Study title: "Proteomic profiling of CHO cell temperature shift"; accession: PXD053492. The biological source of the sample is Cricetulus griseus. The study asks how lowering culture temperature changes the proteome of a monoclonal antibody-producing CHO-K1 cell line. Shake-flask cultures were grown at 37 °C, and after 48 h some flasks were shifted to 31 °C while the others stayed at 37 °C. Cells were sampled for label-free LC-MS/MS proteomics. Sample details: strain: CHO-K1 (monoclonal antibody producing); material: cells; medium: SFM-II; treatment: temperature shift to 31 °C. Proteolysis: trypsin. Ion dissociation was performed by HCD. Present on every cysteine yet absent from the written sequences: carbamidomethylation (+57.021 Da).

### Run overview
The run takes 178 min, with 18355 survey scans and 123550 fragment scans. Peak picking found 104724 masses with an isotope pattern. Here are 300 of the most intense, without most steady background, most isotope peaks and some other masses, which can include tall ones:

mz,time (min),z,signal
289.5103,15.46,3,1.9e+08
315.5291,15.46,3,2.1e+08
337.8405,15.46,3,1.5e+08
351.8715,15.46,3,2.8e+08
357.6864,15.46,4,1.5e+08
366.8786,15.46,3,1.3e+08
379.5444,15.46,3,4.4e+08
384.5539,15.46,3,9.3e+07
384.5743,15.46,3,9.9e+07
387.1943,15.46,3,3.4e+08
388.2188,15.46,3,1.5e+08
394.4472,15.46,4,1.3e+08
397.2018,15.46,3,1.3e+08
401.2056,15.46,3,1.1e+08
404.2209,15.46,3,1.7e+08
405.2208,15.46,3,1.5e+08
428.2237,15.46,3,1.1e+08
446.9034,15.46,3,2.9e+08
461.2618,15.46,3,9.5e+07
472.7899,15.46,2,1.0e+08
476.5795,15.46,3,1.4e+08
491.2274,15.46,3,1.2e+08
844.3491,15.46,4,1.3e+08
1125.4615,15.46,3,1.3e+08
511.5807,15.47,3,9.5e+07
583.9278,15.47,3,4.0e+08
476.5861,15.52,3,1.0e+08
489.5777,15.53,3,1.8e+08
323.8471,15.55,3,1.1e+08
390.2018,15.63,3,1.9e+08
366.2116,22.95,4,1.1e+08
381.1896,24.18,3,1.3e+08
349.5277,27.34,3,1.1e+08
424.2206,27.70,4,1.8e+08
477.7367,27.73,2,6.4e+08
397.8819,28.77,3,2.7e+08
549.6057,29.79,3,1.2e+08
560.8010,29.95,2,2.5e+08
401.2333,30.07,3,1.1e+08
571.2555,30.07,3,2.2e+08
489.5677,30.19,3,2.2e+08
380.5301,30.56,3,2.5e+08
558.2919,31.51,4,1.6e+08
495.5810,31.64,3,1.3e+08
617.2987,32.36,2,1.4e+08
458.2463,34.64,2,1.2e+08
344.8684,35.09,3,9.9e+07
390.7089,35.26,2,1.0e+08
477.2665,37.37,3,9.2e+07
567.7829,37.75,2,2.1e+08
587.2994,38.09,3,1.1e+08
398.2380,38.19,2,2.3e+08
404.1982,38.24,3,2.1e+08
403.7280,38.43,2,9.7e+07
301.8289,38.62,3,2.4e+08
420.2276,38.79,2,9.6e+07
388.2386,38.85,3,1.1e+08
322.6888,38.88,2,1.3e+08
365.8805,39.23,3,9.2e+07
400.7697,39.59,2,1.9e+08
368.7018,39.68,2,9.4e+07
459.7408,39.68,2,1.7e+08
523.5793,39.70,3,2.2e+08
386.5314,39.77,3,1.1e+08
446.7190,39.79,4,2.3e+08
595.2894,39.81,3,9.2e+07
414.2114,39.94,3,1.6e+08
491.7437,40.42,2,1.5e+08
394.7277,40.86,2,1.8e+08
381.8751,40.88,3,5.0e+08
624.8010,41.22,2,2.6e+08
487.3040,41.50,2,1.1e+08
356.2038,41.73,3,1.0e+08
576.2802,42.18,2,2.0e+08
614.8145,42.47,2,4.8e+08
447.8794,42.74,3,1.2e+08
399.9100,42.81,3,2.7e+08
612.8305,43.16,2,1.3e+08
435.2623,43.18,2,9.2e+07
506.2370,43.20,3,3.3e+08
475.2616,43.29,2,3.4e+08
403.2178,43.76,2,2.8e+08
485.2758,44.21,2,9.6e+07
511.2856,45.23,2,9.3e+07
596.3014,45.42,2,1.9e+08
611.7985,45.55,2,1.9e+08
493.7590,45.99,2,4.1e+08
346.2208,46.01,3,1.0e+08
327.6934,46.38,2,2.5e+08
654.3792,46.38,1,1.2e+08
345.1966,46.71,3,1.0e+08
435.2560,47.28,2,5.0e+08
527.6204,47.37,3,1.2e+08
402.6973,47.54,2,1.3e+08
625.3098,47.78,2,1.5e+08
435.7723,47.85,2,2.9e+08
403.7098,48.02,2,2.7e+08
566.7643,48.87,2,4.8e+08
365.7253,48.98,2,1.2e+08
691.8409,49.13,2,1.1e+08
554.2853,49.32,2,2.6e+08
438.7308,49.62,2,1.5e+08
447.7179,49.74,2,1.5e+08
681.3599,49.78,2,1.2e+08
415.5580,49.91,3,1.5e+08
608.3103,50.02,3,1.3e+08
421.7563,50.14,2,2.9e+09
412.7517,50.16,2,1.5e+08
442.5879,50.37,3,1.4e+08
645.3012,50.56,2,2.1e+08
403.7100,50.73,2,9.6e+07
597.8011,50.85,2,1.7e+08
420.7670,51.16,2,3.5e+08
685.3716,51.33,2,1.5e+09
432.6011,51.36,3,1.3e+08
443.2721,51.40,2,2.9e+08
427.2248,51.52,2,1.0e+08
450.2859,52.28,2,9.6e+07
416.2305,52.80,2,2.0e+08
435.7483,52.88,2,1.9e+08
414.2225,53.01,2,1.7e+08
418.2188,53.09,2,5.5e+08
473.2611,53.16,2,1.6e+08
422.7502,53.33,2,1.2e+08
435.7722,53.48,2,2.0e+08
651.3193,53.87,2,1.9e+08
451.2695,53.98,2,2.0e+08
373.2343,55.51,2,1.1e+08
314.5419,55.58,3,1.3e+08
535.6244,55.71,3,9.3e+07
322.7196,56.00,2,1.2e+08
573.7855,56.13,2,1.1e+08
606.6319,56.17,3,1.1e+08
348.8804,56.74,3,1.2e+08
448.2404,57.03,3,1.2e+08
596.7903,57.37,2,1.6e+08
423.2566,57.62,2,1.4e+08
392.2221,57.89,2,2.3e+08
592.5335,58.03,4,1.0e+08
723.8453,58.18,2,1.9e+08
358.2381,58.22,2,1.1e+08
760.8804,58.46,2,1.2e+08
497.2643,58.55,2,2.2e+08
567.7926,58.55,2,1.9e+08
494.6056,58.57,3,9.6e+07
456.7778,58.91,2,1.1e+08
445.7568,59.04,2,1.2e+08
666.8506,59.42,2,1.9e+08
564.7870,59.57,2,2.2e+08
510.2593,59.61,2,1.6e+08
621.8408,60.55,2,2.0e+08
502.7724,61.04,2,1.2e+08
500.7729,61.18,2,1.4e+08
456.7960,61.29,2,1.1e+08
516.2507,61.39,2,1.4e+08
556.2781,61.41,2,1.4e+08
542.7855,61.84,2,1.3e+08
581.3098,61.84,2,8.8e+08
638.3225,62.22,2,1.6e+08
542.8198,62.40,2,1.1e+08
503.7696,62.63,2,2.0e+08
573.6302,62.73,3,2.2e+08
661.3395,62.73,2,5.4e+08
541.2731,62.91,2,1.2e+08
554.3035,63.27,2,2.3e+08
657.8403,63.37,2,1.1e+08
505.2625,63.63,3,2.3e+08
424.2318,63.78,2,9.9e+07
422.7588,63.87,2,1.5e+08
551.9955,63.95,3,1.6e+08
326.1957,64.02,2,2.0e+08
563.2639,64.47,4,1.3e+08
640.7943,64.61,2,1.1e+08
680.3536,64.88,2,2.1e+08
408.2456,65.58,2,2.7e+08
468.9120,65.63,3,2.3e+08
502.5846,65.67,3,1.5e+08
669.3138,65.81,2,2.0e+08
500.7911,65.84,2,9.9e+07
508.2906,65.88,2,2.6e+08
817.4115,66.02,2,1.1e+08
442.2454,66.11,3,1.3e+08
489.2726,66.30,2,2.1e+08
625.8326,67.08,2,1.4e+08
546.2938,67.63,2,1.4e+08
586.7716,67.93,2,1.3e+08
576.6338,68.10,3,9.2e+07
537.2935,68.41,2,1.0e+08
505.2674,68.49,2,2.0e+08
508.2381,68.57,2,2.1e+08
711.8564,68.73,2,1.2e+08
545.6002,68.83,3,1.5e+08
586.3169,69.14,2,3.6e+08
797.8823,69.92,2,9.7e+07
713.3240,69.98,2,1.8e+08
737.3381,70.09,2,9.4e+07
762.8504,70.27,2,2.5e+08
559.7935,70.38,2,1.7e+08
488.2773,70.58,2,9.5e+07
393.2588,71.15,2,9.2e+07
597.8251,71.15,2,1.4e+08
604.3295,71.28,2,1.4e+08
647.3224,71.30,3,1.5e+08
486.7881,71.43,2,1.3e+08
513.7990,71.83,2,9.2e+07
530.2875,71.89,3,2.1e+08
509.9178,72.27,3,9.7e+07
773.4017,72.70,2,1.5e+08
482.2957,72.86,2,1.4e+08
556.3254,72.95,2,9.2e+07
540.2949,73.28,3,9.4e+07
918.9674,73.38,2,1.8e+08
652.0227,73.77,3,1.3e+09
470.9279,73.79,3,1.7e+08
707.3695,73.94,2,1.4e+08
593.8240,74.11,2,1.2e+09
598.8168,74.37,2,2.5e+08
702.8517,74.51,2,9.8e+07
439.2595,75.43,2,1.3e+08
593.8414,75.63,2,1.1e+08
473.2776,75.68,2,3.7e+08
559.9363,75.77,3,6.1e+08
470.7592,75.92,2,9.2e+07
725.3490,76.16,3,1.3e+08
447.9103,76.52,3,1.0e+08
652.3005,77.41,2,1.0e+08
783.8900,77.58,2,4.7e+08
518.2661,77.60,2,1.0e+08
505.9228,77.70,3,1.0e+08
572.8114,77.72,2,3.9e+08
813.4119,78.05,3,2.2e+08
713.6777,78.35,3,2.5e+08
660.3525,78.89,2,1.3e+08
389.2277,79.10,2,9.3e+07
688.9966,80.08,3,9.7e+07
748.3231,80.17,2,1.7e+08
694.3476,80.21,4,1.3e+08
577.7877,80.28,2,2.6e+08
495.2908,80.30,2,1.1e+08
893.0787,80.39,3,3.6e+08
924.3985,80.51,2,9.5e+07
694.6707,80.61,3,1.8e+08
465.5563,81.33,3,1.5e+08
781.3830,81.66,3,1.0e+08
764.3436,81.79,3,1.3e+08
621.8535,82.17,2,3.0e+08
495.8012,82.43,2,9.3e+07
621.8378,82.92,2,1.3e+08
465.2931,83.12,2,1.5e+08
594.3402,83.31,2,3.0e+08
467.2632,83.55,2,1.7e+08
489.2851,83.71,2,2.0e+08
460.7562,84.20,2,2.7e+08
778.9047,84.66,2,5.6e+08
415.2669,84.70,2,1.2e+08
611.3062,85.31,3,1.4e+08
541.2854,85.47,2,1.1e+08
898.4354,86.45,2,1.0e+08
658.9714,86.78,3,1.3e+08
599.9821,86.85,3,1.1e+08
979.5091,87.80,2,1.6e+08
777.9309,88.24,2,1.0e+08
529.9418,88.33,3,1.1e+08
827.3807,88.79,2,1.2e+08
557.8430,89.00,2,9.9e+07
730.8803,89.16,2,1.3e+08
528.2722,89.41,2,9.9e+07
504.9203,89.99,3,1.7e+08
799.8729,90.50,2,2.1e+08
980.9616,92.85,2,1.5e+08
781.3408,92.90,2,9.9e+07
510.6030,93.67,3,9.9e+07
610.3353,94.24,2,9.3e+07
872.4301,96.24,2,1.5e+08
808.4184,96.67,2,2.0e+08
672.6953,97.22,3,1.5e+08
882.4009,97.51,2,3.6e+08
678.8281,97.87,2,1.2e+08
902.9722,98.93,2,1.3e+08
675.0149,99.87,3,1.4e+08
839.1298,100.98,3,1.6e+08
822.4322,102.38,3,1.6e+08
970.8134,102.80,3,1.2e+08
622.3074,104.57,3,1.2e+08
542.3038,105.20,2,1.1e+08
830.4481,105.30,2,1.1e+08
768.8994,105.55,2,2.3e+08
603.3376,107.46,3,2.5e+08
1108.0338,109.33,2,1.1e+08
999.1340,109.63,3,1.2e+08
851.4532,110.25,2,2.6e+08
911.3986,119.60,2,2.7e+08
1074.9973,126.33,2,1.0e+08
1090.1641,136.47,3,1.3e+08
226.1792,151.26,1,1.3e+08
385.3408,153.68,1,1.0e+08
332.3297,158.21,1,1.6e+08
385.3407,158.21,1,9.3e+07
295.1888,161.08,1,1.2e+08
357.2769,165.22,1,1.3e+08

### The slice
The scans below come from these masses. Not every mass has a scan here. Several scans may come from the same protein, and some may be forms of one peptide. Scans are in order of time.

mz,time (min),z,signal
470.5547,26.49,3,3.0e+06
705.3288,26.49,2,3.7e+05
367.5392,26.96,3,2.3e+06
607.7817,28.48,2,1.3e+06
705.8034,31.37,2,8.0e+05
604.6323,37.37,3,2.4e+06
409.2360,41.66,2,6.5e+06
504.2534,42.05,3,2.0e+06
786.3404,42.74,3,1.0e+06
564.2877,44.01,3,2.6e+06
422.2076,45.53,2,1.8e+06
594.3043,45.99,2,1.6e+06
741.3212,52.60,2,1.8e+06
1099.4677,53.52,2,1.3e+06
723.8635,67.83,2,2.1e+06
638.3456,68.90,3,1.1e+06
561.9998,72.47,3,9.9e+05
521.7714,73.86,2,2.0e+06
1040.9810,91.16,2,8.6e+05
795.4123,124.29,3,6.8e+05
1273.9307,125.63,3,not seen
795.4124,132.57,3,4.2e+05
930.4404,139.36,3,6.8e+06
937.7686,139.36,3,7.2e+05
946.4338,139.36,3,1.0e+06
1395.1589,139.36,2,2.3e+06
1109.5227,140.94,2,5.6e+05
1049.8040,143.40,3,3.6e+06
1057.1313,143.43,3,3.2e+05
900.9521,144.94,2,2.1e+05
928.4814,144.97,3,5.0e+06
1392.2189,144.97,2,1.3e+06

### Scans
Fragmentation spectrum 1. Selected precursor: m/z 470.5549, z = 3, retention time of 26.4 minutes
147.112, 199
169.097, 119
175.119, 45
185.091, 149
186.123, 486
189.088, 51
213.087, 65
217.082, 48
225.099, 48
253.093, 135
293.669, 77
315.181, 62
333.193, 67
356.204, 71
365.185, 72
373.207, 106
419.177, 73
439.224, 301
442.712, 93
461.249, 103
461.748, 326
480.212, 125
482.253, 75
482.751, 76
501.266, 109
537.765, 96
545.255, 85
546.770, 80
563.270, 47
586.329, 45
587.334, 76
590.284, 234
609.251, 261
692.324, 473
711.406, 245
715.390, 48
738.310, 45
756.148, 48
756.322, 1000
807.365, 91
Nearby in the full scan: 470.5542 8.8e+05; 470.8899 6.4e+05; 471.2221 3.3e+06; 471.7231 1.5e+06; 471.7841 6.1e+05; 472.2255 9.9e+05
Peaks accounted for:
y(1)	147.112
b(2)-H2O	213.087
y(7)^2	356.204
y(3)	373.207
y(9)^2	482.253
y(9)^2+i	482.751
y(5)	501.266
y(10)-H2O^2	537.765
y(10)^2	546.770
y(11)^2	590.284
y(7)	711.406
Best candidate: ETSEDHPIGAPEK [0.99]
Probably co-isolated: GKFEDM[Oxidation]AK [z=2] - b(2) 186.123, b(3) 333.193, y(3) 365.185, y(4) 480.212, y(5) 609.251, y(6) 756.322

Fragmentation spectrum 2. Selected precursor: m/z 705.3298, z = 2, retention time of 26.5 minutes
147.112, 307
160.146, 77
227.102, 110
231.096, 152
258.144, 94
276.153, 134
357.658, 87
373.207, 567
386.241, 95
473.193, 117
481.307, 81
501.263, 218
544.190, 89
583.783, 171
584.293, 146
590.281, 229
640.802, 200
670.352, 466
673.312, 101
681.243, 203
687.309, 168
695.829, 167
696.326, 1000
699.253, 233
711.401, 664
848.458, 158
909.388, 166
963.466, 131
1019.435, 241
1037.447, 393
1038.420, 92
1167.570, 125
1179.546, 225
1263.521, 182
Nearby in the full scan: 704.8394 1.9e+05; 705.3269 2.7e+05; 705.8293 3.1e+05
The same neutral mass as scan 1, at another charge and at about the same time. Recurring here: scan 1's y(1), y(3), y(5), y(7) and y(11)^2.
Peaks accounted for:
y(1)	147.112
int. PE	227.102
b(2)	231.096
y(2)-H2O	258.144
y(2)	276.153
y(3)	373.207
y(5)	501.263
b(5)-H2O	544.190
y(11)^2	590.281
y(12)^2	640.802
b(6)-H2O	681.243
parent-H2O^2	696.326
b(6)	699.253
y(7)	711.401
y(8)	848.458
b(8)	909.388
b(10)-H2O	1019.435
b(10)	1037.447
y(11)	1179.546
Best candidate: ETSEDHPIGAPEK [0.99]

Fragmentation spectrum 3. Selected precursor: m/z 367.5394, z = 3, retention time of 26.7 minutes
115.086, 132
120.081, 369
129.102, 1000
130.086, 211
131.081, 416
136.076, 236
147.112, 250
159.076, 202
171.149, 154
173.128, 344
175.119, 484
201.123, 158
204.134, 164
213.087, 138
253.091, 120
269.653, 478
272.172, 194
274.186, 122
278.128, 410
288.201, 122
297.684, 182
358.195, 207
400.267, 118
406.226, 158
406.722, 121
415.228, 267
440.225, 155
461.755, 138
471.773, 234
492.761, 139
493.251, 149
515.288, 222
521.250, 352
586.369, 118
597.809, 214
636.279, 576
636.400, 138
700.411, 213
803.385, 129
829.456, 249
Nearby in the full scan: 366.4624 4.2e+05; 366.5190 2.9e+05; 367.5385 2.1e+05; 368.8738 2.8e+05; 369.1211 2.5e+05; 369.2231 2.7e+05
Peaks accounted for:
a(2)	131.081
b(2)	159.076
y(1)	175.119
y(2)	272.172
y(3)	400.267
y(7)-NH3^2	406.722
b(8)^2	415.228
y(8)^2	471.773
y(9)^2	515.288
y(5)	586.369
y(6)	700.411
Best candidate: ASLENSVKPR [0.99]

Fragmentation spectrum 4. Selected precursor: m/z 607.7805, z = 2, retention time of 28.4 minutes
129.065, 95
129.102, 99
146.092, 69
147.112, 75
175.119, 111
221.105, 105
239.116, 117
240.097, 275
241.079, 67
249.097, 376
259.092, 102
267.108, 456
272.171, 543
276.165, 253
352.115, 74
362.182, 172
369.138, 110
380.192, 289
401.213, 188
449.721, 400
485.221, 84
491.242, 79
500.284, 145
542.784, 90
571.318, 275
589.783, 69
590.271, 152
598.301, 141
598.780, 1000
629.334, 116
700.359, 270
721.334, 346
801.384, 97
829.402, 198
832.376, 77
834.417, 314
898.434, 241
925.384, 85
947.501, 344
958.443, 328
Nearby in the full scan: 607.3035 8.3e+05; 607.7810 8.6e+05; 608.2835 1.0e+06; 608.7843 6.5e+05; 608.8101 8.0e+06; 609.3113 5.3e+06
Peaks accounted for:
y(1)	175.119
b(2)-H2O	239.116
b(2)-NH3	240.097
int. EE-H2O	241.079
int. EE	259.092
y(2)	272.171
b(3)-NH3	369.138
y(3)	401.213
y(4)	500.284
y(5)	571.318
parent-H2O^2	598.780
y(6)	700.359
y(7)	829.402
b(8)-H2O	925.384
y(8)	958.443
Best candidate: QQEEEAVEPR [0.90]
Probably co-isolated: EHLLGSTAEEK [z=2] - y(1) 147.112, b(2) 267.108, b(3) 380.192, y(7) 721.334, y(8) 834.417, y(9) 947.501

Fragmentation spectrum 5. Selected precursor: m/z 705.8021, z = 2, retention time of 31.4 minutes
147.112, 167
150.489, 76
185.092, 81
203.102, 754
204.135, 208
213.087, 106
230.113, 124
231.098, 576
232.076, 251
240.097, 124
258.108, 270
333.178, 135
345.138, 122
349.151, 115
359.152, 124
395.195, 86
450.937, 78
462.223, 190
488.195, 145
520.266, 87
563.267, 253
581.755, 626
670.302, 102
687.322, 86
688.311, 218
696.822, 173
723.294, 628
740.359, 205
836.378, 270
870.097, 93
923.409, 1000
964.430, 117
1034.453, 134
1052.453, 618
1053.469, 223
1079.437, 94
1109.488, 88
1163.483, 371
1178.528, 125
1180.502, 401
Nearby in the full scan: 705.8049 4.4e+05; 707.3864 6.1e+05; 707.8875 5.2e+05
Peaks accounted for:
y(1)	147.112
a(2)	203.102
y(2)	204.135
b(2)-H2O	213.087
int. EQ-CO	230.113
b(2)	231.098
int. EQ-H2O	240.097
int. EQ	258.108
y(3)	333.178
int. QES	345.138
b(3)	359.152
y(4)	462.223
b(4)	488.195
y(5)	563.267
y(10)-H2O^2	581.755
b(6)-H2O	670.302
b(6)	688.311
y(6)	723.294
y(7)	836.378
y(8)	923.409
y(9)-H2O	1034.453
y(9)	1052.453
y(10)-NH3	1163.483
y(10)	1180.502
Best candidate: TEQESLCTEEGK [0.99]

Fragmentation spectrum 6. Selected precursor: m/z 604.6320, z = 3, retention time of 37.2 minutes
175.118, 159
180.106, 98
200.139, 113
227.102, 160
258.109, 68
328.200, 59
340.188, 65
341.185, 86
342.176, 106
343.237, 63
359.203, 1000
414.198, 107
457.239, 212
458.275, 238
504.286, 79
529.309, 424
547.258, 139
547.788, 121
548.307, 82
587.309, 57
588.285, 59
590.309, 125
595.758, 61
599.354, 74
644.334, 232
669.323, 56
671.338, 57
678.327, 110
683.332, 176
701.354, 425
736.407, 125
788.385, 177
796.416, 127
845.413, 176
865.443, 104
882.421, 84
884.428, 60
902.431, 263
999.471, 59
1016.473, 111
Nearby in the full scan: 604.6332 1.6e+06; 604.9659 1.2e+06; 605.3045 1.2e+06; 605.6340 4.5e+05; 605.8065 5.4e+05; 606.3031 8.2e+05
Peaks accounted for:
y(1)	175.118
y(3)^2	180.106
b(2)	200.139
int. EP	227.102
int. QE	258.109
b(3)	328.200
int. PEL	340.188
b(6)^2	342.176
y(3)	359.203
y(9)-H2O^2	414.198
b(4)	457.239
y(4)	458.275
y(5)	529.309
b(11)-H2O^2	547.258
y(6)	644.334
y(14)-H2O^2	669.323
y(14)^2	678.327
b(6)	683.332
y(7)	701.354
y(8)	788.385
b(7)	796.416
y(9)	845.413
y(10)-H2O	884.428
y(10)	902.431
y(11)	1016.473
Best candidate: AKQEPELNGGSGDAVPSR [0.99]

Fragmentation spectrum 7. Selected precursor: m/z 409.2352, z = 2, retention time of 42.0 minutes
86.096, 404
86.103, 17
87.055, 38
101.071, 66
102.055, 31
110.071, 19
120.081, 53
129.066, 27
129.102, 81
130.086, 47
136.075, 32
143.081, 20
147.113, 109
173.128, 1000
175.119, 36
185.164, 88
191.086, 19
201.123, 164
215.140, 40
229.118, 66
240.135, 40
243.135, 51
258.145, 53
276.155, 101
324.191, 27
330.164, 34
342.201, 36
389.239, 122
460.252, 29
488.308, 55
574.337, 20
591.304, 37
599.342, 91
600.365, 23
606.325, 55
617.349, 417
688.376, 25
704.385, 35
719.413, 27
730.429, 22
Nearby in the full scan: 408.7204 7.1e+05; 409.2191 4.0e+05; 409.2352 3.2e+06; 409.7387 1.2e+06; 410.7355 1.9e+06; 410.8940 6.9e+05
Peaks accounted for:
imm L/I	86.096
imm E	102.055
y(1)-H2O	129.102
y(1)-NH3	130.086
y(1)	147.113
a(2)	173.128
b(2)	201.123
int. IE-CO	215.140
int. EV	229.118
int. IE	243.135
y(2)-H2O	258.145
y(2)	276.155
int. IEV-H2O	324.191
b(3)	330.164
int. IEV	342.201
y(3)	389.239
y(4)	488.308
y(5)-H2O	599.342
y(5)	617.349
y(6)	730.429
Best candidate: SIEVIEK [0.99]

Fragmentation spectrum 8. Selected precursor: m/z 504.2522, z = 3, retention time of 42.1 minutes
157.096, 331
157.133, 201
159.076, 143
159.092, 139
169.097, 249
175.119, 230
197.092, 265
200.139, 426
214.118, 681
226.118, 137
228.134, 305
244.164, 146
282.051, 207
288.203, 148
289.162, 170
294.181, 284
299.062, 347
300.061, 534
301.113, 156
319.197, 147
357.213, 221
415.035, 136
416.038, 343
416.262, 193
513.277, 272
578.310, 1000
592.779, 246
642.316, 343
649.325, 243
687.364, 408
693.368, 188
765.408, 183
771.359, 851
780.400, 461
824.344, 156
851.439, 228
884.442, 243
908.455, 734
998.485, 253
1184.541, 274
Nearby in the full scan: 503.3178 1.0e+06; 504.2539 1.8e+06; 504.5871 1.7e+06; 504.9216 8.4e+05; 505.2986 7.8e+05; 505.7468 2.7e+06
Peaks accounted for:
b(2)-NH3	197.092
b(2)	214.118
int. GEN	301.113
y(3)	319.197
y(5)	513.277
y(11)^2	592.779
y(6)	642.316
y(12)^2	649.325
y(7)	771.359
y(8)	884.442
b(9)	998.485
y(11)	1184.541
Best candidate: VNLGENIEEGHATK [0.99]

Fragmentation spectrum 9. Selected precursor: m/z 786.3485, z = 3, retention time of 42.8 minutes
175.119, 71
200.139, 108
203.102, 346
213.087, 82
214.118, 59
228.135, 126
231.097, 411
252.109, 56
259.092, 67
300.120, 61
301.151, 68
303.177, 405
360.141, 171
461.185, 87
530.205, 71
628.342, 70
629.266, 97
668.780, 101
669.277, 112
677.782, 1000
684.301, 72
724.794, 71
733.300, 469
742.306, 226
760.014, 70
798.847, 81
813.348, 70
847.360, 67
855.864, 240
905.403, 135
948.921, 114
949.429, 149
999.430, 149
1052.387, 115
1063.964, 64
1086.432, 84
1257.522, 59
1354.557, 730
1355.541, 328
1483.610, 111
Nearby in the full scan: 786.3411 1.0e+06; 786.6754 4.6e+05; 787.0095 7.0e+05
Peaks accounted for:
y(1)	175.119
int. NI-CO	200.139
a(2)	203.102
b(2)-H2O	213.087
int. VN	214.118
int. NI	228.135
b(2)	231.097
int. EE	259.092
int. SVN	301.151
y(2)	303.177
b(3)	360.141
b(4)	461.185
b(5)-H2O	530.205
y(11)^2	629.266
y(12)-H2O^2	668.780
y(12)-NH3^2	669.277
y(12)^2	677.782
y(5)	684.301
y(13)-H2O^2	733.300
y(13)^2	742.306
y(14)^2	798.847
y(6)	813.348
y(15)-NH3^2	847.360
y(15)^2	855.864
y(16)^2	905.403
y(17)^2	948.921
y(17)^2+i	949.429
y(19)^2	1063.964
y(9)	1086.432
y(11)	1257.522
y(12)	1354.557
y(13)	1483.610
Best candidate: TEETSVNIEPGNSGEEHEDQR [0.90]

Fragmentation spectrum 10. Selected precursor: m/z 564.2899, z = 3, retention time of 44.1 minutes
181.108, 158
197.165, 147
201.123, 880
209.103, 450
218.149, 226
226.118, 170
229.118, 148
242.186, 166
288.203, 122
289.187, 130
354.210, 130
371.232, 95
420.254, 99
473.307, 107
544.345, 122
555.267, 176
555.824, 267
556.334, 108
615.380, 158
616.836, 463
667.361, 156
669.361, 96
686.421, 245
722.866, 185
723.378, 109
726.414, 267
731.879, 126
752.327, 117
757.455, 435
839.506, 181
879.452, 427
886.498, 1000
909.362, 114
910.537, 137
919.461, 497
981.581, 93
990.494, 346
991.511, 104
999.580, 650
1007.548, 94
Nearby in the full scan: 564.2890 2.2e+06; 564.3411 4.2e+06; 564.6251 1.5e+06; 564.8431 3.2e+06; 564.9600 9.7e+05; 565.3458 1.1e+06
Peaks accounted for:
a(2)	201.123
b(2)	229.118
int. PQK	354.210
y(12)^2	616.836
y(13)^2	667.361
y(14)-H2O^2	722.866
y(14)-NH3^2	723.378
y(14)^2	731.879
y(9)	879.452
y(10)	1007.548
Best candidate: DIETPQKPGPPASPEK [0.90]
Probably co-isolated: KLEAAAAALAAK [z=2] - y(2) 218.149, b(2) 242.186, y(3) 289.187, y(5) 473.307, y(6) 544.345, y(7) 615.380, y(8) 686.421, b(8) 726.414, y(9) 757.455, y(10) 886.498, b(10) 910.537, y(11) 999.580

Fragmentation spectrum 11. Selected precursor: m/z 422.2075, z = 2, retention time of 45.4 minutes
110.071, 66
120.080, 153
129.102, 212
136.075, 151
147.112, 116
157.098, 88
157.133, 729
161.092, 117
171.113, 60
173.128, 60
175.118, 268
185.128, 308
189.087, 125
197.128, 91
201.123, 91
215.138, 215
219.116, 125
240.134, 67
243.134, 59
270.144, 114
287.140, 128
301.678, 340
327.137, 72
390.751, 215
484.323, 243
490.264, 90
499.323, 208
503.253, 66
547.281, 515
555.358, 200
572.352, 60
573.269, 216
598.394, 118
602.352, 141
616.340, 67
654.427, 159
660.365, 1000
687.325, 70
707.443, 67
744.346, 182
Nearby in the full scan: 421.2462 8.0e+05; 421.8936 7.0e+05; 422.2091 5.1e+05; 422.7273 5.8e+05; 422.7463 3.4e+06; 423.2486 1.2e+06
Peaks accounted for:
a(2)	129.102
b(2)	157.098
y(1)	175.118
y(4)^2	287.140
y(4)	573.269
y(5)	687.325
y(6)	744.346
Best candidate: VGNPWDR [0.98]

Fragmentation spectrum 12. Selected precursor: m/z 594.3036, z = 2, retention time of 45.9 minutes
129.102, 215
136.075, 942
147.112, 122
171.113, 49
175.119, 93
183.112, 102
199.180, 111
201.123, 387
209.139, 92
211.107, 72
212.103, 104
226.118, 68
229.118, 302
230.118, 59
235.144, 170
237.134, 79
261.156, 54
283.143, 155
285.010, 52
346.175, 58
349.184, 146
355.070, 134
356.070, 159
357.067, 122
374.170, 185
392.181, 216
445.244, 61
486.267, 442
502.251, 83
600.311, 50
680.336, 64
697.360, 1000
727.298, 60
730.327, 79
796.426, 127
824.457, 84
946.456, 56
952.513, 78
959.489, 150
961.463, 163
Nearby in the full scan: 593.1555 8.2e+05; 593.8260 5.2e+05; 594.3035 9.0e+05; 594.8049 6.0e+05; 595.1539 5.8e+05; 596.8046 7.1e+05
Peaks accounted for:
y(1)-H2O	129.102
imm Y	136.075
y(1)	147.112
a(2)	201.123
b(2)-H2O	211.107
int. PN	212.103
int. PQ	226.118
b(2)	229.118
y(2)	261.156
y(6)^2	349.184
b(3)-H2O	374.170
b(3)	392.181
y(4)	486.267
y(5)	600.311
y(6)-NH3	680.336
y(6)	697.360
y(7)	796.426
y(8)	959.489
Best candidate: EVYVPNPQNK [0.99]

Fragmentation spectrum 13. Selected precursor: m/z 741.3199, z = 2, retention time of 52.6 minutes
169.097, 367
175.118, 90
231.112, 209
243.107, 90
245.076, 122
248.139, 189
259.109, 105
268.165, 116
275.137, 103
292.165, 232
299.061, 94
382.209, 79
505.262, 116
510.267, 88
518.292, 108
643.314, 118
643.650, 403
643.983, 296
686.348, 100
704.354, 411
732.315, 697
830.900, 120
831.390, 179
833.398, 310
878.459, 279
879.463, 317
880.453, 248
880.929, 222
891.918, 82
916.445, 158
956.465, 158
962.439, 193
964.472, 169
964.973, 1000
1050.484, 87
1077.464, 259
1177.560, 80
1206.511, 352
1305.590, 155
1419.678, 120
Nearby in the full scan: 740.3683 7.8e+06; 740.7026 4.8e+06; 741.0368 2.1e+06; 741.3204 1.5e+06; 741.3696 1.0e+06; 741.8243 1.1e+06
Peaks accounted for:
y(1)	175.118
a(2)	248.139
b(2)-NH3	259.109
y(4)	518.292
y(6)-H2O	686.348
y(6)	704.354
parent-H2O^2	732.315
y(7)	833.398
y(8)	962.439
y(9)	1077.464
y(10)	1206.511
Best candidate: QFEDEEGEETLR [0.99]

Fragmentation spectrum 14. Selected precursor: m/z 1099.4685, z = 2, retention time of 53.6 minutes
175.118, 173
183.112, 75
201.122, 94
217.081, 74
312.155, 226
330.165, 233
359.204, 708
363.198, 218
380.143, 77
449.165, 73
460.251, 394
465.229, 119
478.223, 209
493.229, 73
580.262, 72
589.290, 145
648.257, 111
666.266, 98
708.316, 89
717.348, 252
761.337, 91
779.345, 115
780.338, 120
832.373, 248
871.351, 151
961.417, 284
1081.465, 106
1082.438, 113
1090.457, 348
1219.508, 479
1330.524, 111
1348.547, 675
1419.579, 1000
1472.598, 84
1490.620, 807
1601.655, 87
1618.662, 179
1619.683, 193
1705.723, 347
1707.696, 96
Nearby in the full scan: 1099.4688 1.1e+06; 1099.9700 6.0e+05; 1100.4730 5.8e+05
Peaks accounted for:
y(1)	175.118
b(2)-H2O	183.112
b(2)	201.122
int. SE	217.081
b(3)-H2O	312.155
b(3)	330.165
y(3)	359.204
int. SEY	380.143
y(4)	460.251
a(4)	465.229
b(4)	493.229
b(5)	580.262
y(5)	589.290
y(11)-NH3^2	666.266
b(6)	708.316
y(6)	717.348
b(7)-H2O	761.337
b(7)	779.345
y(7)	832.373
y(8)	961.417
y(9)	1090.457
y(10)	1219.508
y(11)-H2O	1330.524
y(11)	1348.547
y(12)	1419.579
y(13)-H2O	1472.598
y(13)	1490.620
y(14)-NH3	1601.655
y(14)	1618.662
y(15)	1705.723
Best candidate: LSEYSQAAEEEEDQETPSR [0.99]

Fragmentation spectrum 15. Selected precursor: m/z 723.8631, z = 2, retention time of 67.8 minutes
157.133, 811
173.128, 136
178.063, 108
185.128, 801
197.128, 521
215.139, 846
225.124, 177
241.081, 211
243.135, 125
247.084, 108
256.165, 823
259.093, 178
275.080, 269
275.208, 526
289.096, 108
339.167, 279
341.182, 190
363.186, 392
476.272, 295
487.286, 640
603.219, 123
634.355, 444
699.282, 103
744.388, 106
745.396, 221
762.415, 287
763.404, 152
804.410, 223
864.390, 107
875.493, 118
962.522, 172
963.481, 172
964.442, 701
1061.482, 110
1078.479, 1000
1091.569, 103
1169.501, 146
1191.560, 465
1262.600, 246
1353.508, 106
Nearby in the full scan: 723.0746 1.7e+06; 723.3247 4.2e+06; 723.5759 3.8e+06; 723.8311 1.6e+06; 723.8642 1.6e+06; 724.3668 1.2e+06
Peaks accounted for:
a(2)	157.133
b(2)	185.128
int. NC-CO	247.084
b(3)	256.165
int. NC	275.080
y(3)	363.186
y(4)	476.272
y(7)	804.410
y(8)	964.442
y(9)	1078.479
y(10)	1191.560
y(11)	1262.600
Best candidate: ALALNCDNVISEK [0.99]
Probably co-isolated: ELNCQNTDAHDLEEEESIQFPDKK [z=4] - b(2) 243.135, y(2) 275.208, y(4) 487.286, y(5) 634.355, y(6) 762.415, y(7) 875.493, y(8) 962.522, y(9) 1091.569

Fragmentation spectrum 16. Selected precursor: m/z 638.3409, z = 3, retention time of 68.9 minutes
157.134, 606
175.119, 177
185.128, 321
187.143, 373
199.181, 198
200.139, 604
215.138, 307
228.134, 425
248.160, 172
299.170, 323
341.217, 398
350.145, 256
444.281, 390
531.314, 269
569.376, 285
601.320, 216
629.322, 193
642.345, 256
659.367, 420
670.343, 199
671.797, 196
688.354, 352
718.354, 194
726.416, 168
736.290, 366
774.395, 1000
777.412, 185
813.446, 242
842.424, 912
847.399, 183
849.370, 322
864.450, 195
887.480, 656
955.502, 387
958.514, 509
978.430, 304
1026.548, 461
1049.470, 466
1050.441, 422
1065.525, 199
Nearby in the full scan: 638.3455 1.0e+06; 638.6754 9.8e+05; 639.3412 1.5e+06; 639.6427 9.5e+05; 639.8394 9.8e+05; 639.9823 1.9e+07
Peaks accounted for:
int. IA-CO	157.134
int. IA	185.128
int. TL-CO	187.143
int. TL	215.138
y(2)	248.160
y(4)	444.281
y(5)	531.314
b(5)	601.320
y(6)-NH3	642.345
y(6)	659.367
b(6)-H2O	670.343
b(6)	688.354
y(7)	774.395
b(8)	842.424
y(8)	887.480
b(9)	955.502
y(9)	958.514
b(10)	1026.548
Best candidate: KEETLSPGIALDQSPVTK [0.99]

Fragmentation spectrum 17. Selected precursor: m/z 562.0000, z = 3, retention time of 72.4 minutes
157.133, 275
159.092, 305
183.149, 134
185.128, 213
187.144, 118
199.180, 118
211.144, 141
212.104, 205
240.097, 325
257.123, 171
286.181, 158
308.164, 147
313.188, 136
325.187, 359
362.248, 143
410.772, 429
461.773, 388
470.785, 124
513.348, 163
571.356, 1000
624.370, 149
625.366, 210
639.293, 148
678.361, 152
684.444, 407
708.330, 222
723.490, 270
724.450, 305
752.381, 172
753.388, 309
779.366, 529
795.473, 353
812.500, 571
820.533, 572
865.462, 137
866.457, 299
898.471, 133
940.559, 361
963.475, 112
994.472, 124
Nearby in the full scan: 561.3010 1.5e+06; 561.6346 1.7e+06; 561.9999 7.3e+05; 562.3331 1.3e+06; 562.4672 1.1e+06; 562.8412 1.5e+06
Peaks accounted for:
b(2)	212.104
b(3)-NH3	308.164
b(3)	325.187
y(6)^2	362.248
y(7)^2	410.772
y(4)	513.348
y(6)	723.490
y(7)	820.533
Best candidate: NPLIGGPSQPPLPLRK [0.90]
Probably co-isolated: ALQQLPLSVR [z=2] - b(2) 185.128, b(3) 313.188, y(5) 571.356, y(6) 684.444, y(7) 812.500, y(8) 940.559

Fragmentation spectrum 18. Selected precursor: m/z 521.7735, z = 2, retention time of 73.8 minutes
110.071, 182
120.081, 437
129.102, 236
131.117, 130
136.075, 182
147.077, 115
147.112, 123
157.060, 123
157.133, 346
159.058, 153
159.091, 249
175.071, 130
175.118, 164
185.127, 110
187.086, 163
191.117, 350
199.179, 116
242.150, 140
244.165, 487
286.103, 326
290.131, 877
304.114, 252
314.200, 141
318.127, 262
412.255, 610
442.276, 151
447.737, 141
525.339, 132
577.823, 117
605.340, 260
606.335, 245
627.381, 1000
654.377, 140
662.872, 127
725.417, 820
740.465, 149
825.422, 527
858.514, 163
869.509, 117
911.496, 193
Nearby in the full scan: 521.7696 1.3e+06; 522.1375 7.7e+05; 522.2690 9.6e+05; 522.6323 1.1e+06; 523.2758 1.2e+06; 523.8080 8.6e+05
Peaks accounted for:
y(1)-H2O	129.102
y(1)	147.112
imm W	159.091
y(2)	244.165
a(2)	290.131
b(2)	318.127
y(4)	412.255
y(8)-NH3^2	447.737
y(5)	525.339
y(6)	654.377
y(7)	725.417
y(8)	911.496
Best candidate: MWAEIPAPK [0.99]

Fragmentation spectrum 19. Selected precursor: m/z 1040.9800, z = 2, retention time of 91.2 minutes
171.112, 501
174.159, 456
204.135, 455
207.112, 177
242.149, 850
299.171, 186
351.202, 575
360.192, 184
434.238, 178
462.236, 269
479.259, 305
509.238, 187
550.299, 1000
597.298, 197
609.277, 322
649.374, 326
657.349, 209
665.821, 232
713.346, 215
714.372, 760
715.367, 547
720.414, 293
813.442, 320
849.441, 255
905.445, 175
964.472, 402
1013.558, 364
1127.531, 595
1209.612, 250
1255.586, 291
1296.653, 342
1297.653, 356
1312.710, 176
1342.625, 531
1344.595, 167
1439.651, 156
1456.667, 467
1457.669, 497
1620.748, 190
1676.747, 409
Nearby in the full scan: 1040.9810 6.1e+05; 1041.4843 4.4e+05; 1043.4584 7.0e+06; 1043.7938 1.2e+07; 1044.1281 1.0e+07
Peaks accounted for:
b(2)	171.112
y(2)	204.135
b(3)	242.149
int. VAQ	299.171
y(3)	351.202
a(5)	434.238
b(5)	462.236
y(4)	479.259
y(5)	550.299
y(6)	649.374
y(7)	720.414
y(8)	849.441
y(9)	964.472
y(10)	1127.531
y(11)	1255.586
y(12)	1342.625
y(13)-NH3	1439.651
y(13)	1456.667
y(13)+i	1457.669
y(15)	1676.747
Best candidate: GLAYGYNSQYDEAVAQFGK [0.99]

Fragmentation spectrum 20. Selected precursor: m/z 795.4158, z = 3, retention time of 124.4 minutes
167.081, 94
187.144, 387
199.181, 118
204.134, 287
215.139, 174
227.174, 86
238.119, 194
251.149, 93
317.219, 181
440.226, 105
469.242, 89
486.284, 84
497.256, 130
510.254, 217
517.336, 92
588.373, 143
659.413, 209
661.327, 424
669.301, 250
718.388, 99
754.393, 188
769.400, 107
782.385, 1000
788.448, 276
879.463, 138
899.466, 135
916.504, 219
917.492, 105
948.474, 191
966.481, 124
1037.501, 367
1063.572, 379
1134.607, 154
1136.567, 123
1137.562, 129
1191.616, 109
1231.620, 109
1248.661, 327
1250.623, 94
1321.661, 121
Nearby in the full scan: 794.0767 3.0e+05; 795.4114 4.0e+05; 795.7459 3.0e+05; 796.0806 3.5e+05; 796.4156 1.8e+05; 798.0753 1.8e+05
Peaks accounted for:
int. LL-CO	199.181
y(2)	204.134
int. LL	227.174
b(2)	251.149
y(3)	317.219
b(8)^2	440.226
int. PSAVN	469.242
b(4)	497.256
b(10)-H2O^2	510.254
y(5)	517.336
y(6)	588.373
y(7)	659.413
b(13)^2	661.327
b(6)	669.301
b(7)-CH4SO	718.388
a(7)	754.393
b(7)	782.385
y(8)	788.448
y(9)-NH3	899.466
y(9)	916.504
b(9)-H2O	948.474
b(9)	966.481
b(10)	1037.501
y(10)	1063.572
y(11)	1134.607
b(11)	1136.567
b(11)+i	1137.562
y(12)-NH3	1231.620
y(12)	1248.661
b(12)	1250.623
b(13)	1321.661
Best candidate: HLVM[Oxidation]GDIPSAVNAFQEAASLLGK [0.99]

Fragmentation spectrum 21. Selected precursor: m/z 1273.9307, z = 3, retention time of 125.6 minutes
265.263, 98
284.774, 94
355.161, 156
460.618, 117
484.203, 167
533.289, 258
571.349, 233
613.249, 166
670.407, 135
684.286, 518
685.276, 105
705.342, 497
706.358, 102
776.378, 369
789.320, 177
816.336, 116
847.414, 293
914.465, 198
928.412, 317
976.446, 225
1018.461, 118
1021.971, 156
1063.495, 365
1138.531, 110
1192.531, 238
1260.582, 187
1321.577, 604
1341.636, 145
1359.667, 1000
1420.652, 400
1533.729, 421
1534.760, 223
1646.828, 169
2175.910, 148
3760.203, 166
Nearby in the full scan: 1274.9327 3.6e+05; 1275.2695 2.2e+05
Peaks accounted for:
int. PEQ	355.161
int. PEQE	484.203
y(5)	533.289
int. PEQEE	613.249
int. PEQEEA	684.286
y(7)	705.342
y(8)	776.378
b(8)	789.320
y(9)	847.414
y(10)	976.446
b(10)	1018.461
b(19)^2	1021.971
y(11)	1063.495
y(12)	1192.531
b(12)	1260.582
y(13)	1321.577
b(13)-H2O	1341.636
b(13)	1359.667
y(14)	1420.652
y(15)	1533.729
y(16)	1646.828
Best candidate: DGSSVDEVKTELVPEQEEAMLLVEESEAAGDGVETK [0.90]

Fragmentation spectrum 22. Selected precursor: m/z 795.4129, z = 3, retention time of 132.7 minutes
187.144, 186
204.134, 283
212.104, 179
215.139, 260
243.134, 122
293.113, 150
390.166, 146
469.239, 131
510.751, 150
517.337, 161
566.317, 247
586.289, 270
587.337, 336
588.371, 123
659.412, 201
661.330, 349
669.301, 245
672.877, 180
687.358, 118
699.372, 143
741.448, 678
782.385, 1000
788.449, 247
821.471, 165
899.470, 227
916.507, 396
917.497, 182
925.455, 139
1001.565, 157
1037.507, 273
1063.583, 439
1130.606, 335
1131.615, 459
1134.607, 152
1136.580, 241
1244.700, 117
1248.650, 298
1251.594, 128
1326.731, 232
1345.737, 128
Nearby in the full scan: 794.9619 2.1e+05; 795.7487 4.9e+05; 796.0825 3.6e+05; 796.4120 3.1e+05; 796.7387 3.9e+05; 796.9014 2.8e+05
Same precursor as scan 20, but 8 min later. The peaks in common include that scan's y(5), y(6), y(7), y(8), y(9), y(10), y(11) and y(12).
Peaks accounted for:
y(2)	204.134
int. PSAVN	469.239
y(5)	517.337
y(6)	588.371
y(7)	659.412
b(13)^2	661.330
b(6)	669.301
b(7)	782.385
y(8)	788.449
y(9)	916.507
b(18)-H2O^2	925.455
b(10)	1037.507
y(10)	1063.583
y(11)	1134.607
b(11)	1136.580
y(12)	1248.650
Best candidate: HLVM[Oxidation]GDIPSAVNAFQEAASLLGK [0.99]

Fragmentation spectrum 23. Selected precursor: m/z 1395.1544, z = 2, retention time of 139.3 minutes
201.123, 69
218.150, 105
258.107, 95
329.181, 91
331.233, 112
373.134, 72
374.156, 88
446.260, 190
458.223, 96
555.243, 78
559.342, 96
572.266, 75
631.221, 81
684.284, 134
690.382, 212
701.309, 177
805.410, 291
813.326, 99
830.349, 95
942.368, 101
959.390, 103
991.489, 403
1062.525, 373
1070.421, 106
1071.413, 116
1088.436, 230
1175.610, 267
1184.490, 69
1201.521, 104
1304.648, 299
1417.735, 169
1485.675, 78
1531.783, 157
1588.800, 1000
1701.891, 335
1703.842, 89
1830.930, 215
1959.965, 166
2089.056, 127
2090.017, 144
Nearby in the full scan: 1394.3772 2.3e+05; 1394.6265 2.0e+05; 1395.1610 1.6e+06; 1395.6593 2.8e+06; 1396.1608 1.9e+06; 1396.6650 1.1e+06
Peaks accounted for:
b(2)	201.123
y(2)	218.150
int. QE	258.107
b(3)	329.181
y(3)	331.233
int. ENE	373.134
y(4)	446.260
b(4)	458.223
b(5)-NH3	555.243
y(5)	559.342
b(5)	572.266
b(6)-NH3	684.284
y(6)	690.382
b(6)	701.309
y(7)	805.410
b(7)-NH3	813.326
b(7)	830.349
b(8)-NH3	942.368
b(8)	959.390
y(8)	991.489
y(9)	1062.525
b(9)-H2O	1070.421
b(9)-NH3	1071.413
b(9)	1088.436
y(10)	1175.610
b(10)-NH3	1184.490
b(10)	1201.521
y(11)	1304.648
y(12)	1417.735
b(13)	1485.675
y(13)	1531.783
y(14)	1588.800
y(15)	1701.891
y(16)	1830.930
y(17)	1959.965
Best candidate: SLQENEEEEIGNLELAWDMLDLAK [0.99]

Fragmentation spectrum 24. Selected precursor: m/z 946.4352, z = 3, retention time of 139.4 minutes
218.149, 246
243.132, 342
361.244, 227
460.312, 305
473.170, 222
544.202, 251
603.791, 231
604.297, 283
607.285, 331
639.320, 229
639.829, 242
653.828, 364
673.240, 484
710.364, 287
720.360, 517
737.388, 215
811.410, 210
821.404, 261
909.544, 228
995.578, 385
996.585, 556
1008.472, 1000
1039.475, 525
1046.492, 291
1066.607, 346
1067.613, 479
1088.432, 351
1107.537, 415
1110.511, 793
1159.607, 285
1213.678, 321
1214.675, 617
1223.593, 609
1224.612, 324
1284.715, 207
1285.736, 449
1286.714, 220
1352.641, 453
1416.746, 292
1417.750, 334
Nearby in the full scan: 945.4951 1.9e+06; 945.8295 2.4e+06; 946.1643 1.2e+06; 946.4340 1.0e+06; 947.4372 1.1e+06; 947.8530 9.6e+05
Peaks accounted for:
y(2)	218.149
y(10)-NH3^2	603.791
y(10)-NH3^2+i	604.297
y(7)	821.404
y(8)	1039.475
b(9)	1088.432
y(9)	1110.511
y(10)	1223.593
y(11)	1352.641
Best candidate: SLQENEEEEIGNLELAW[Dioxidation]DM[Oxidation]LDLAK [0.40]

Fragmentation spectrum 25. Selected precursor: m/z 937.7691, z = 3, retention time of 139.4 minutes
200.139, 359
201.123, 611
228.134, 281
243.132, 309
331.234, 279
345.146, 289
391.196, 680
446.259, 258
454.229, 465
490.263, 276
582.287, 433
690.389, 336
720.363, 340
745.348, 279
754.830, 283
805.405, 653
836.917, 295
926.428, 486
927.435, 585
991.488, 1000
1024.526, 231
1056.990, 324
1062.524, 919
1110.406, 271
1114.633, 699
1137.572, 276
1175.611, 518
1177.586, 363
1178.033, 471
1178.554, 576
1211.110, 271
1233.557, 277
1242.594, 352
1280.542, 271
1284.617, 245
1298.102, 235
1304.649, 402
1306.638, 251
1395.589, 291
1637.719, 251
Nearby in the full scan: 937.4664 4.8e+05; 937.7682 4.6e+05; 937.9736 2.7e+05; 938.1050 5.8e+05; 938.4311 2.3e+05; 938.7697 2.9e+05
Peaks accounted for:
y(2)-H2O	200.139
b(2)	201.123
y(3)	331.234
y(4)	446.259
y(6)	690.389
y(7)	805.405
y(8)	991.488
y(9)	1062.524
b(9)	1110.406
y(10)	1175.611
y(21)-NH3^2	1233.557
y(11)	1304.649
Best candidate: SLQENEEEEIGNLELAWDMLDLAK with a sodium ion in place of a proton (+21.982 Da); the site is not settled [0.40]

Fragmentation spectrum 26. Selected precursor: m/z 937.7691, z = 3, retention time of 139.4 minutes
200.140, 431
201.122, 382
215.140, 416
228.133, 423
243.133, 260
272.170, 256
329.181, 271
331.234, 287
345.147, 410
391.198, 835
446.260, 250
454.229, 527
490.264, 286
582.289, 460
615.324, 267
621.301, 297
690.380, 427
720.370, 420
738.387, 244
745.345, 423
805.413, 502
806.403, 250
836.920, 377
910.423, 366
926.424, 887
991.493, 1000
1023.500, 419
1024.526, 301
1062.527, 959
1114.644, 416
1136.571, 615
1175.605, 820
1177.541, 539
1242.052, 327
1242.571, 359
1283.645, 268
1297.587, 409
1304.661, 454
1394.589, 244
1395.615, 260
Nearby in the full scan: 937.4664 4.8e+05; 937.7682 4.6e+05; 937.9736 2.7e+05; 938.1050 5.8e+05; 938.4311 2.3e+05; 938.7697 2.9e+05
Against scan 23, this peptide measures about 21.99 Da heavier. Shared peaks include scan 23's y(3), y(4), y(6), y(7), y(8), y(9), y(10) and y(11).
Peaks accounted for:
y(2)-H2O	200.140
b(2)	201.122
b(3)	329.181
y(3)	331.234
y(4)	446.260
y(6)	690.380
y(7)	805.413
y(8)	991.493
y(9)	1062.527
y(10)	1175.605
y(20)^2	1177.541
y(21)^2	1242.052
y(22)-NH3^2	1297.587
y(11)	1304.661
Best candidate: SLQENEEEEIGNLELAWDMLDLAK and a sodium ion in place of a proton (+21.982 Da), position not fixed by the fragments [0.90]

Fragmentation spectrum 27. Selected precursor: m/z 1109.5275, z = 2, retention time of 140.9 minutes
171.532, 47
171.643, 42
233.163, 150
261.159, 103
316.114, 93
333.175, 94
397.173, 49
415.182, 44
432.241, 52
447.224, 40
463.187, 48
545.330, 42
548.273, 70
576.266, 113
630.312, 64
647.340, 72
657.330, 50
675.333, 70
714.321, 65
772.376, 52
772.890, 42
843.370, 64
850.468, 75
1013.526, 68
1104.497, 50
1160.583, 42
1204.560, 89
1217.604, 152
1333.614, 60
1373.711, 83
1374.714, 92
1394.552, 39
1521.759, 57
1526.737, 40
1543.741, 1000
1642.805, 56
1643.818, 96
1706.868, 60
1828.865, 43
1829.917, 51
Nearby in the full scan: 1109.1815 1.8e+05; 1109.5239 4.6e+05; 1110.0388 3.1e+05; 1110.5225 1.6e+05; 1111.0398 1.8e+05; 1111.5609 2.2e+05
Peaks accounted for:
a(2)	233.163
b(2)	261.159
int. EGE	316.114
int. EGEV	415.182
b(4)	447.224
a(5)	548.273
b(5)	576.266
a(6)	647.340
b(6)-H2O	657.330
b(6)	675.333
y(6)	714.321
b(7)	772.376
y(7)	843.370
y(10)	1204.560
y(11)	1333.614
y(13)-NH3	1526.737
y(13)	1543.741
y(14)	1642.805
y(14)+i	1643.818
y(16)	1828.865
Best candidate: FLEGEVPLETFLESFSSMR [0.90]
Probably co-isolated: MTEAQEDGQSTSELIGQFGVGFYSAFLVADK [z=3] - y(3) 333.175, y(4) 432.241, y(5) 545.330, y(8) 850.468, y(9) 1013.526, y(13) 1373.711

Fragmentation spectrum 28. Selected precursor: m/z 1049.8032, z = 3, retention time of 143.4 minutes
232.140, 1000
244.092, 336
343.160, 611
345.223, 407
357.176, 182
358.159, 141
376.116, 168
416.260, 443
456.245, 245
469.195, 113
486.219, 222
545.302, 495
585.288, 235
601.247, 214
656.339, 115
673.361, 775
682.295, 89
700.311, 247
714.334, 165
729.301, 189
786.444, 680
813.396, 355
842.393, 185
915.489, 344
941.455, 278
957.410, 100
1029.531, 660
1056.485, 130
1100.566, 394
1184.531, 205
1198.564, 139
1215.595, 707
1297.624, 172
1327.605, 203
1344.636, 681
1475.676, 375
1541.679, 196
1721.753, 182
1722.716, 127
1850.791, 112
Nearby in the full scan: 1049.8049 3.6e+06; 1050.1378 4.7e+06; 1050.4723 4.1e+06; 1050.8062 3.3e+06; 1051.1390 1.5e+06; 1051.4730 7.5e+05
Peaks accounted for:
y(2)	232.140
int. DQ	244.092
b(3)	343.160
y(3)	345.223
int. DQI	357.176
int. IED	358.159
int. EDM	376.116
y(4)	416.260
b(4)	456.245
int. DQIE	486.219
y(5)	545.302
b(5)	585.288
y(6)-NH3	656.339
y(6)	673.361
b(6)	700.311
y(7)	786.444
b(7)	813.396
y(8)	915.489
b(8)	941.455
y(9)	1029.531
b(9)	1056.485
y(10)	1100.566
b(10)	1184.531
y(11)-NH3	1198.564
y(11)	1215.595
b(11)	1297.624
y(12)-NH3	1327.605
y(12)	1344.636
y(13)	1475.676
y(15)	1721.753
y(16)	1850.791
Best candidate: VDQIEDLQDQLEDMMEDANEIQEALGR [0.99]

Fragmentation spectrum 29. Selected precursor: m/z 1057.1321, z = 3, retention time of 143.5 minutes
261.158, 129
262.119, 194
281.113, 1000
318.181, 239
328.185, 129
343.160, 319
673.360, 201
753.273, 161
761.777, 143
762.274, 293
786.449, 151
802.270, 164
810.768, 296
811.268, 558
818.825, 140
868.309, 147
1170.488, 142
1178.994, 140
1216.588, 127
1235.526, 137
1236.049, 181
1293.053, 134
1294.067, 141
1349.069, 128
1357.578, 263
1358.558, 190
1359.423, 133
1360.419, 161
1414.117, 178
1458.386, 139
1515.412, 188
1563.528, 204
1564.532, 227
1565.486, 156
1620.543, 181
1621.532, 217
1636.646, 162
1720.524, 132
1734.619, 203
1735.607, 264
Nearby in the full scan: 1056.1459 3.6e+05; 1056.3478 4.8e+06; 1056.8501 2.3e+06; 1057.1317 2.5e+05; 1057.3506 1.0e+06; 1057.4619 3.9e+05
Peaks accounted for:
b(3)	343.160
y(6)	673.360
y(7)	786.449
y(20)-NH3^2	1170.488
y(20)^2	1178.994
y(21)^2	1235.526
y(22)^2	1293.053
y(23)-NH3^2	1349.069
y(23)^2	1357.578
y(24)^2	1414.117
Best candidate: VDQIEDLQDQLEDMMEDANEIQEALGR plus a sodium ion in place of a proton (+21.982 Da), site not determined [0.40]

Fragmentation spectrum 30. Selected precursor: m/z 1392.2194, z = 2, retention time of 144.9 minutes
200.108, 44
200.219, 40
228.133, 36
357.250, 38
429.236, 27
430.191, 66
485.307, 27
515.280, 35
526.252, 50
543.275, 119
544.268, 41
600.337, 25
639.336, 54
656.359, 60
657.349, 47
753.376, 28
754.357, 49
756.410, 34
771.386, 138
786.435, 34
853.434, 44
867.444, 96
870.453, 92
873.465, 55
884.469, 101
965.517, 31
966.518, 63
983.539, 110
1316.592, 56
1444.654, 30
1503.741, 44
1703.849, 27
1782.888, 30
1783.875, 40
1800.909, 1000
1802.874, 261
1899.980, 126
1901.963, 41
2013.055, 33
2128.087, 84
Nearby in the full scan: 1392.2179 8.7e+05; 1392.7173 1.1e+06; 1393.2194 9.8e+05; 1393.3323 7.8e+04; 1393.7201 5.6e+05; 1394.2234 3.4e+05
Peaks accounted for:
b(2)	228.133
y(3)	357.250
int. LSDL	429.236
b(4)	430.191
y(4)	485.307
a(5)	515.280
b(5)-NH3	526.252
b(5)	543.275
y(5)	600.337
b(6)-NH3	639.336
b(6)	656.359
b(7)-H2O	753.376
b(7)-NH3	754.357
b(7)	771.386
y(7)	786.435
b(8)-NH3	867.444
y(8)	873.465
b(8)	884.469
b(9)-H2O	965.517
b(9)-NH3	966.518
b(9)	983.539
y(13)	1503.741
y(15)	1703.849
y(16)-H2O	1782.888
y(16)-NH3	1783.875
y(16)	1800.909
y(17)	1899.980
y(18)	2013.055
y(19)	2128.087
Best candidate: NLSDLIDLVPSLCEDLLSSVDQPLK [0.99]

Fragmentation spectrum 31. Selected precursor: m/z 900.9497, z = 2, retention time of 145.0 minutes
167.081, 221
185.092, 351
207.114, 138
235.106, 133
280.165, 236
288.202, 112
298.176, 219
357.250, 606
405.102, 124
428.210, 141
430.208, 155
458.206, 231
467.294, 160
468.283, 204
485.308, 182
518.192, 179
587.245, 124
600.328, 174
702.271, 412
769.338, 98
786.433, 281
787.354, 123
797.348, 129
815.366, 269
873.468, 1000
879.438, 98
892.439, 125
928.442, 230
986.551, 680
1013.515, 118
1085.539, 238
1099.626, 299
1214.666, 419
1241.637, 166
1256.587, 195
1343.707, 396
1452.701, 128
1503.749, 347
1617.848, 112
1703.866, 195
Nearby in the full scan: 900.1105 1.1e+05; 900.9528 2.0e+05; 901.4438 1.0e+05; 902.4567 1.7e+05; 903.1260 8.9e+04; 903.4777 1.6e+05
Compared with scan 30, this peptide measures about 982.54 Da lighter. The two peak together, so the shorter may have broken off the longer in the ion source. The peaks in common include that scan's y(3), y(4), y(5), y(7), y(8), y(13) and y(15).
Peaks accounted for:
b(2)-H2O	167.081
b(2)	185.092
b(3)-H2O	280.165
b(3)	298.176
y(3)	357.250
b(4)	458.206
y(4)-H2O	467.294
y(4)-NH3	468.283
y(4)	485.308
int. LCED	518.192
b(5)	587.245
y(5)	600.328
b(6)	702.271
y(7)	786.433
b(7)-H2O	797.348
b(7)	815.366
y(8)	873.468
parent-NH3^2	892.439
b(8)	928.442
y(9)	986.551
y(10)	1099.626
y(11)	1214.666
y(12)	1343.707
y(13)	1503.749
y(15)	1703.866
Best candidate: PSLCEDLLSSVDQPLK [0.99]

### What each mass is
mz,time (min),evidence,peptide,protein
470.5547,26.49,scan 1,ETSEDHPIGAPEK,Nasp
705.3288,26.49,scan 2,ETSEDHPIGAPEK,Nasp
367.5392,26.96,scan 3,ASLENSVKPR,Elovl5
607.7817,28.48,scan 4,QQEEEAVEPR,Ppp1r18
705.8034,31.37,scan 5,TEQESLCTEEGK,Nasp
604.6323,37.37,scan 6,AKQEPELNGGSGDAVPSR,Nasp
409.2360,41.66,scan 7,SIEVIEK,Nasp
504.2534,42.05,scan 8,VNLGENIEEGHATK,Cytoskeleton-associated protein 2 (G3HHJ3)
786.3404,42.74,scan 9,TEETSVNIEPGNSGEEHEDQR,Cytoskeleton-associated protein 2 (G3HHJ3)
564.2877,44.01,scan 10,DIETPQKPGPPASPEK,Ppp1r18
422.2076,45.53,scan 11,VGNPWDR,Aldh7a1
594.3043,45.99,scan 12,EVYVPNPQNK,Mrpl27
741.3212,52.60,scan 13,QFEDEEGEETLR,Acin1
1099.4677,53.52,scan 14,LSEYSQAAEEEEDQETPSR,Acin1
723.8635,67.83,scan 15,ALALNCDNVISEK,E3 ubiquitin-protein ligase UHRF (A0A061I1Z0)
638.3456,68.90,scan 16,KEETLSPGIALDQSPVTK,Ppp1r18
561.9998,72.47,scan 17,NPLIGGPSQPPLPLRK,E3 ubiquitin-protein ligase UHRF (A0A061I1Z0)
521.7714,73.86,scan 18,MWAEIPAPK,Aldh7a1
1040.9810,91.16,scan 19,GLAYGYNSQYDEAVAQFGK,Nasp
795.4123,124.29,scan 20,HLVM[Oxidation]GDIPSAVNAFQEAASLLGK,Nasp
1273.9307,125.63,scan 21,DGSSVDEVKTELVPEQEEAMLLVEESEAAGDGVETK,Nasp
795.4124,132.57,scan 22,HLVM[Oxidation]GDIPSAVNAFQEAASLLGK,Nasp
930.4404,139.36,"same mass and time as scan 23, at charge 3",SLQENEEEEIGNLELAWDMLDLAK,Nasp
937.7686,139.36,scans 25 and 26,SLQENEEEEIGNLELAWDMLDLAK with a sodium ion in place of a proton (+21.982 Da); the site is not settled,Nasp
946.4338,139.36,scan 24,SLQENEEEEIGNLELAW[Dioxidation]DM[Oxidation]LDLAK (only a guess),"Nasp, if the peptide is right"
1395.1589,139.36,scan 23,SLQENEEEEIGNLELAWDMLDLAK,Nasp
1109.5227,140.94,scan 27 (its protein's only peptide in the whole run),FLEGEVPLETFLESFSSMR,Vps37c (rests on one peptide)
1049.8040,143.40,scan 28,VDQIEDLQDQLEDMMEDANEIQEALGR,Chmp5
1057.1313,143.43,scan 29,"VDQIEDLQDQLEDMMEDANEIQEALGR and a sodium ion in place of a proton (+21.982 Da), position not fixed by the fragments (only a guess)","Chmp5, if the peptide is right"
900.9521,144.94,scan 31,PSLCEDLLSSVDQPLK,F-actin-capping protein subunit beta (G3HU28)
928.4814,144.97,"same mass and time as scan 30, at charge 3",NLSDLIDLVPSLCEDLLSSVDQPLK,F-actin-capping protein subunit beta (G3HU28)
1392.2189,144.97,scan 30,NLSDLIDLVPSLCEDLLSSVDQPLK,F-actin-capping protein subunit beta (G3HU28)

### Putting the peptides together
- Scans 1, 2, 5, 6, 7, 19, 20, 21, 22, 23 and 26: 8 peptides of Nuclear autoantigenic sperm protein (Nasp, A0A8C2QDE0). These scans cover residues 53-75, 229-240, 274-286, 389-424, 485-508, 573-598 and 717-734 of its 777 residues. Scans 24 and 25 may belong here too.
- Scans 4, 10 and 16: 3 peptides of Phostensin (Ppp1r18, G3HQQ2). These scans cover residues 279-296, 345-360 and 412-421 of its 611 residues.
- Scans 8 and 9: 2 peptides of Cytoskeleton-associated protein 2 (I79_010080, G3HHJ3). These scans cover residues 494-507 and 515-535 of its 661 residues.
- Scans 11 and 18: 2 peptides of Alpha-aminoadipic semialdehyde dehydrogenase (Aldh7a1, A0A8C2QGC7). These scans cover residues 101-109 and 359-365 of its 539 residues.
- Scans 13 and 14: 2 peptides of Apoptotic chromatin condensation inducer in the nucleus (Acin1, A0A9J7F2V6). These scans cover residues 238-256 and 304-315 of its 1340 residues.
- Scans 15 and 17: 2 peptides of E3 ubiquitin-protein ligase UHRF (H671_5g15174, A0A061I1Z0). These scans cover residues 295-310 and 548-560 of its 1620 residues.
- Scans 30 and 31: 2 peptides of F-actin-capping protein subunit beta (I79_014432, G3HU28). These scans cover residues 12-36 of its 258 residues.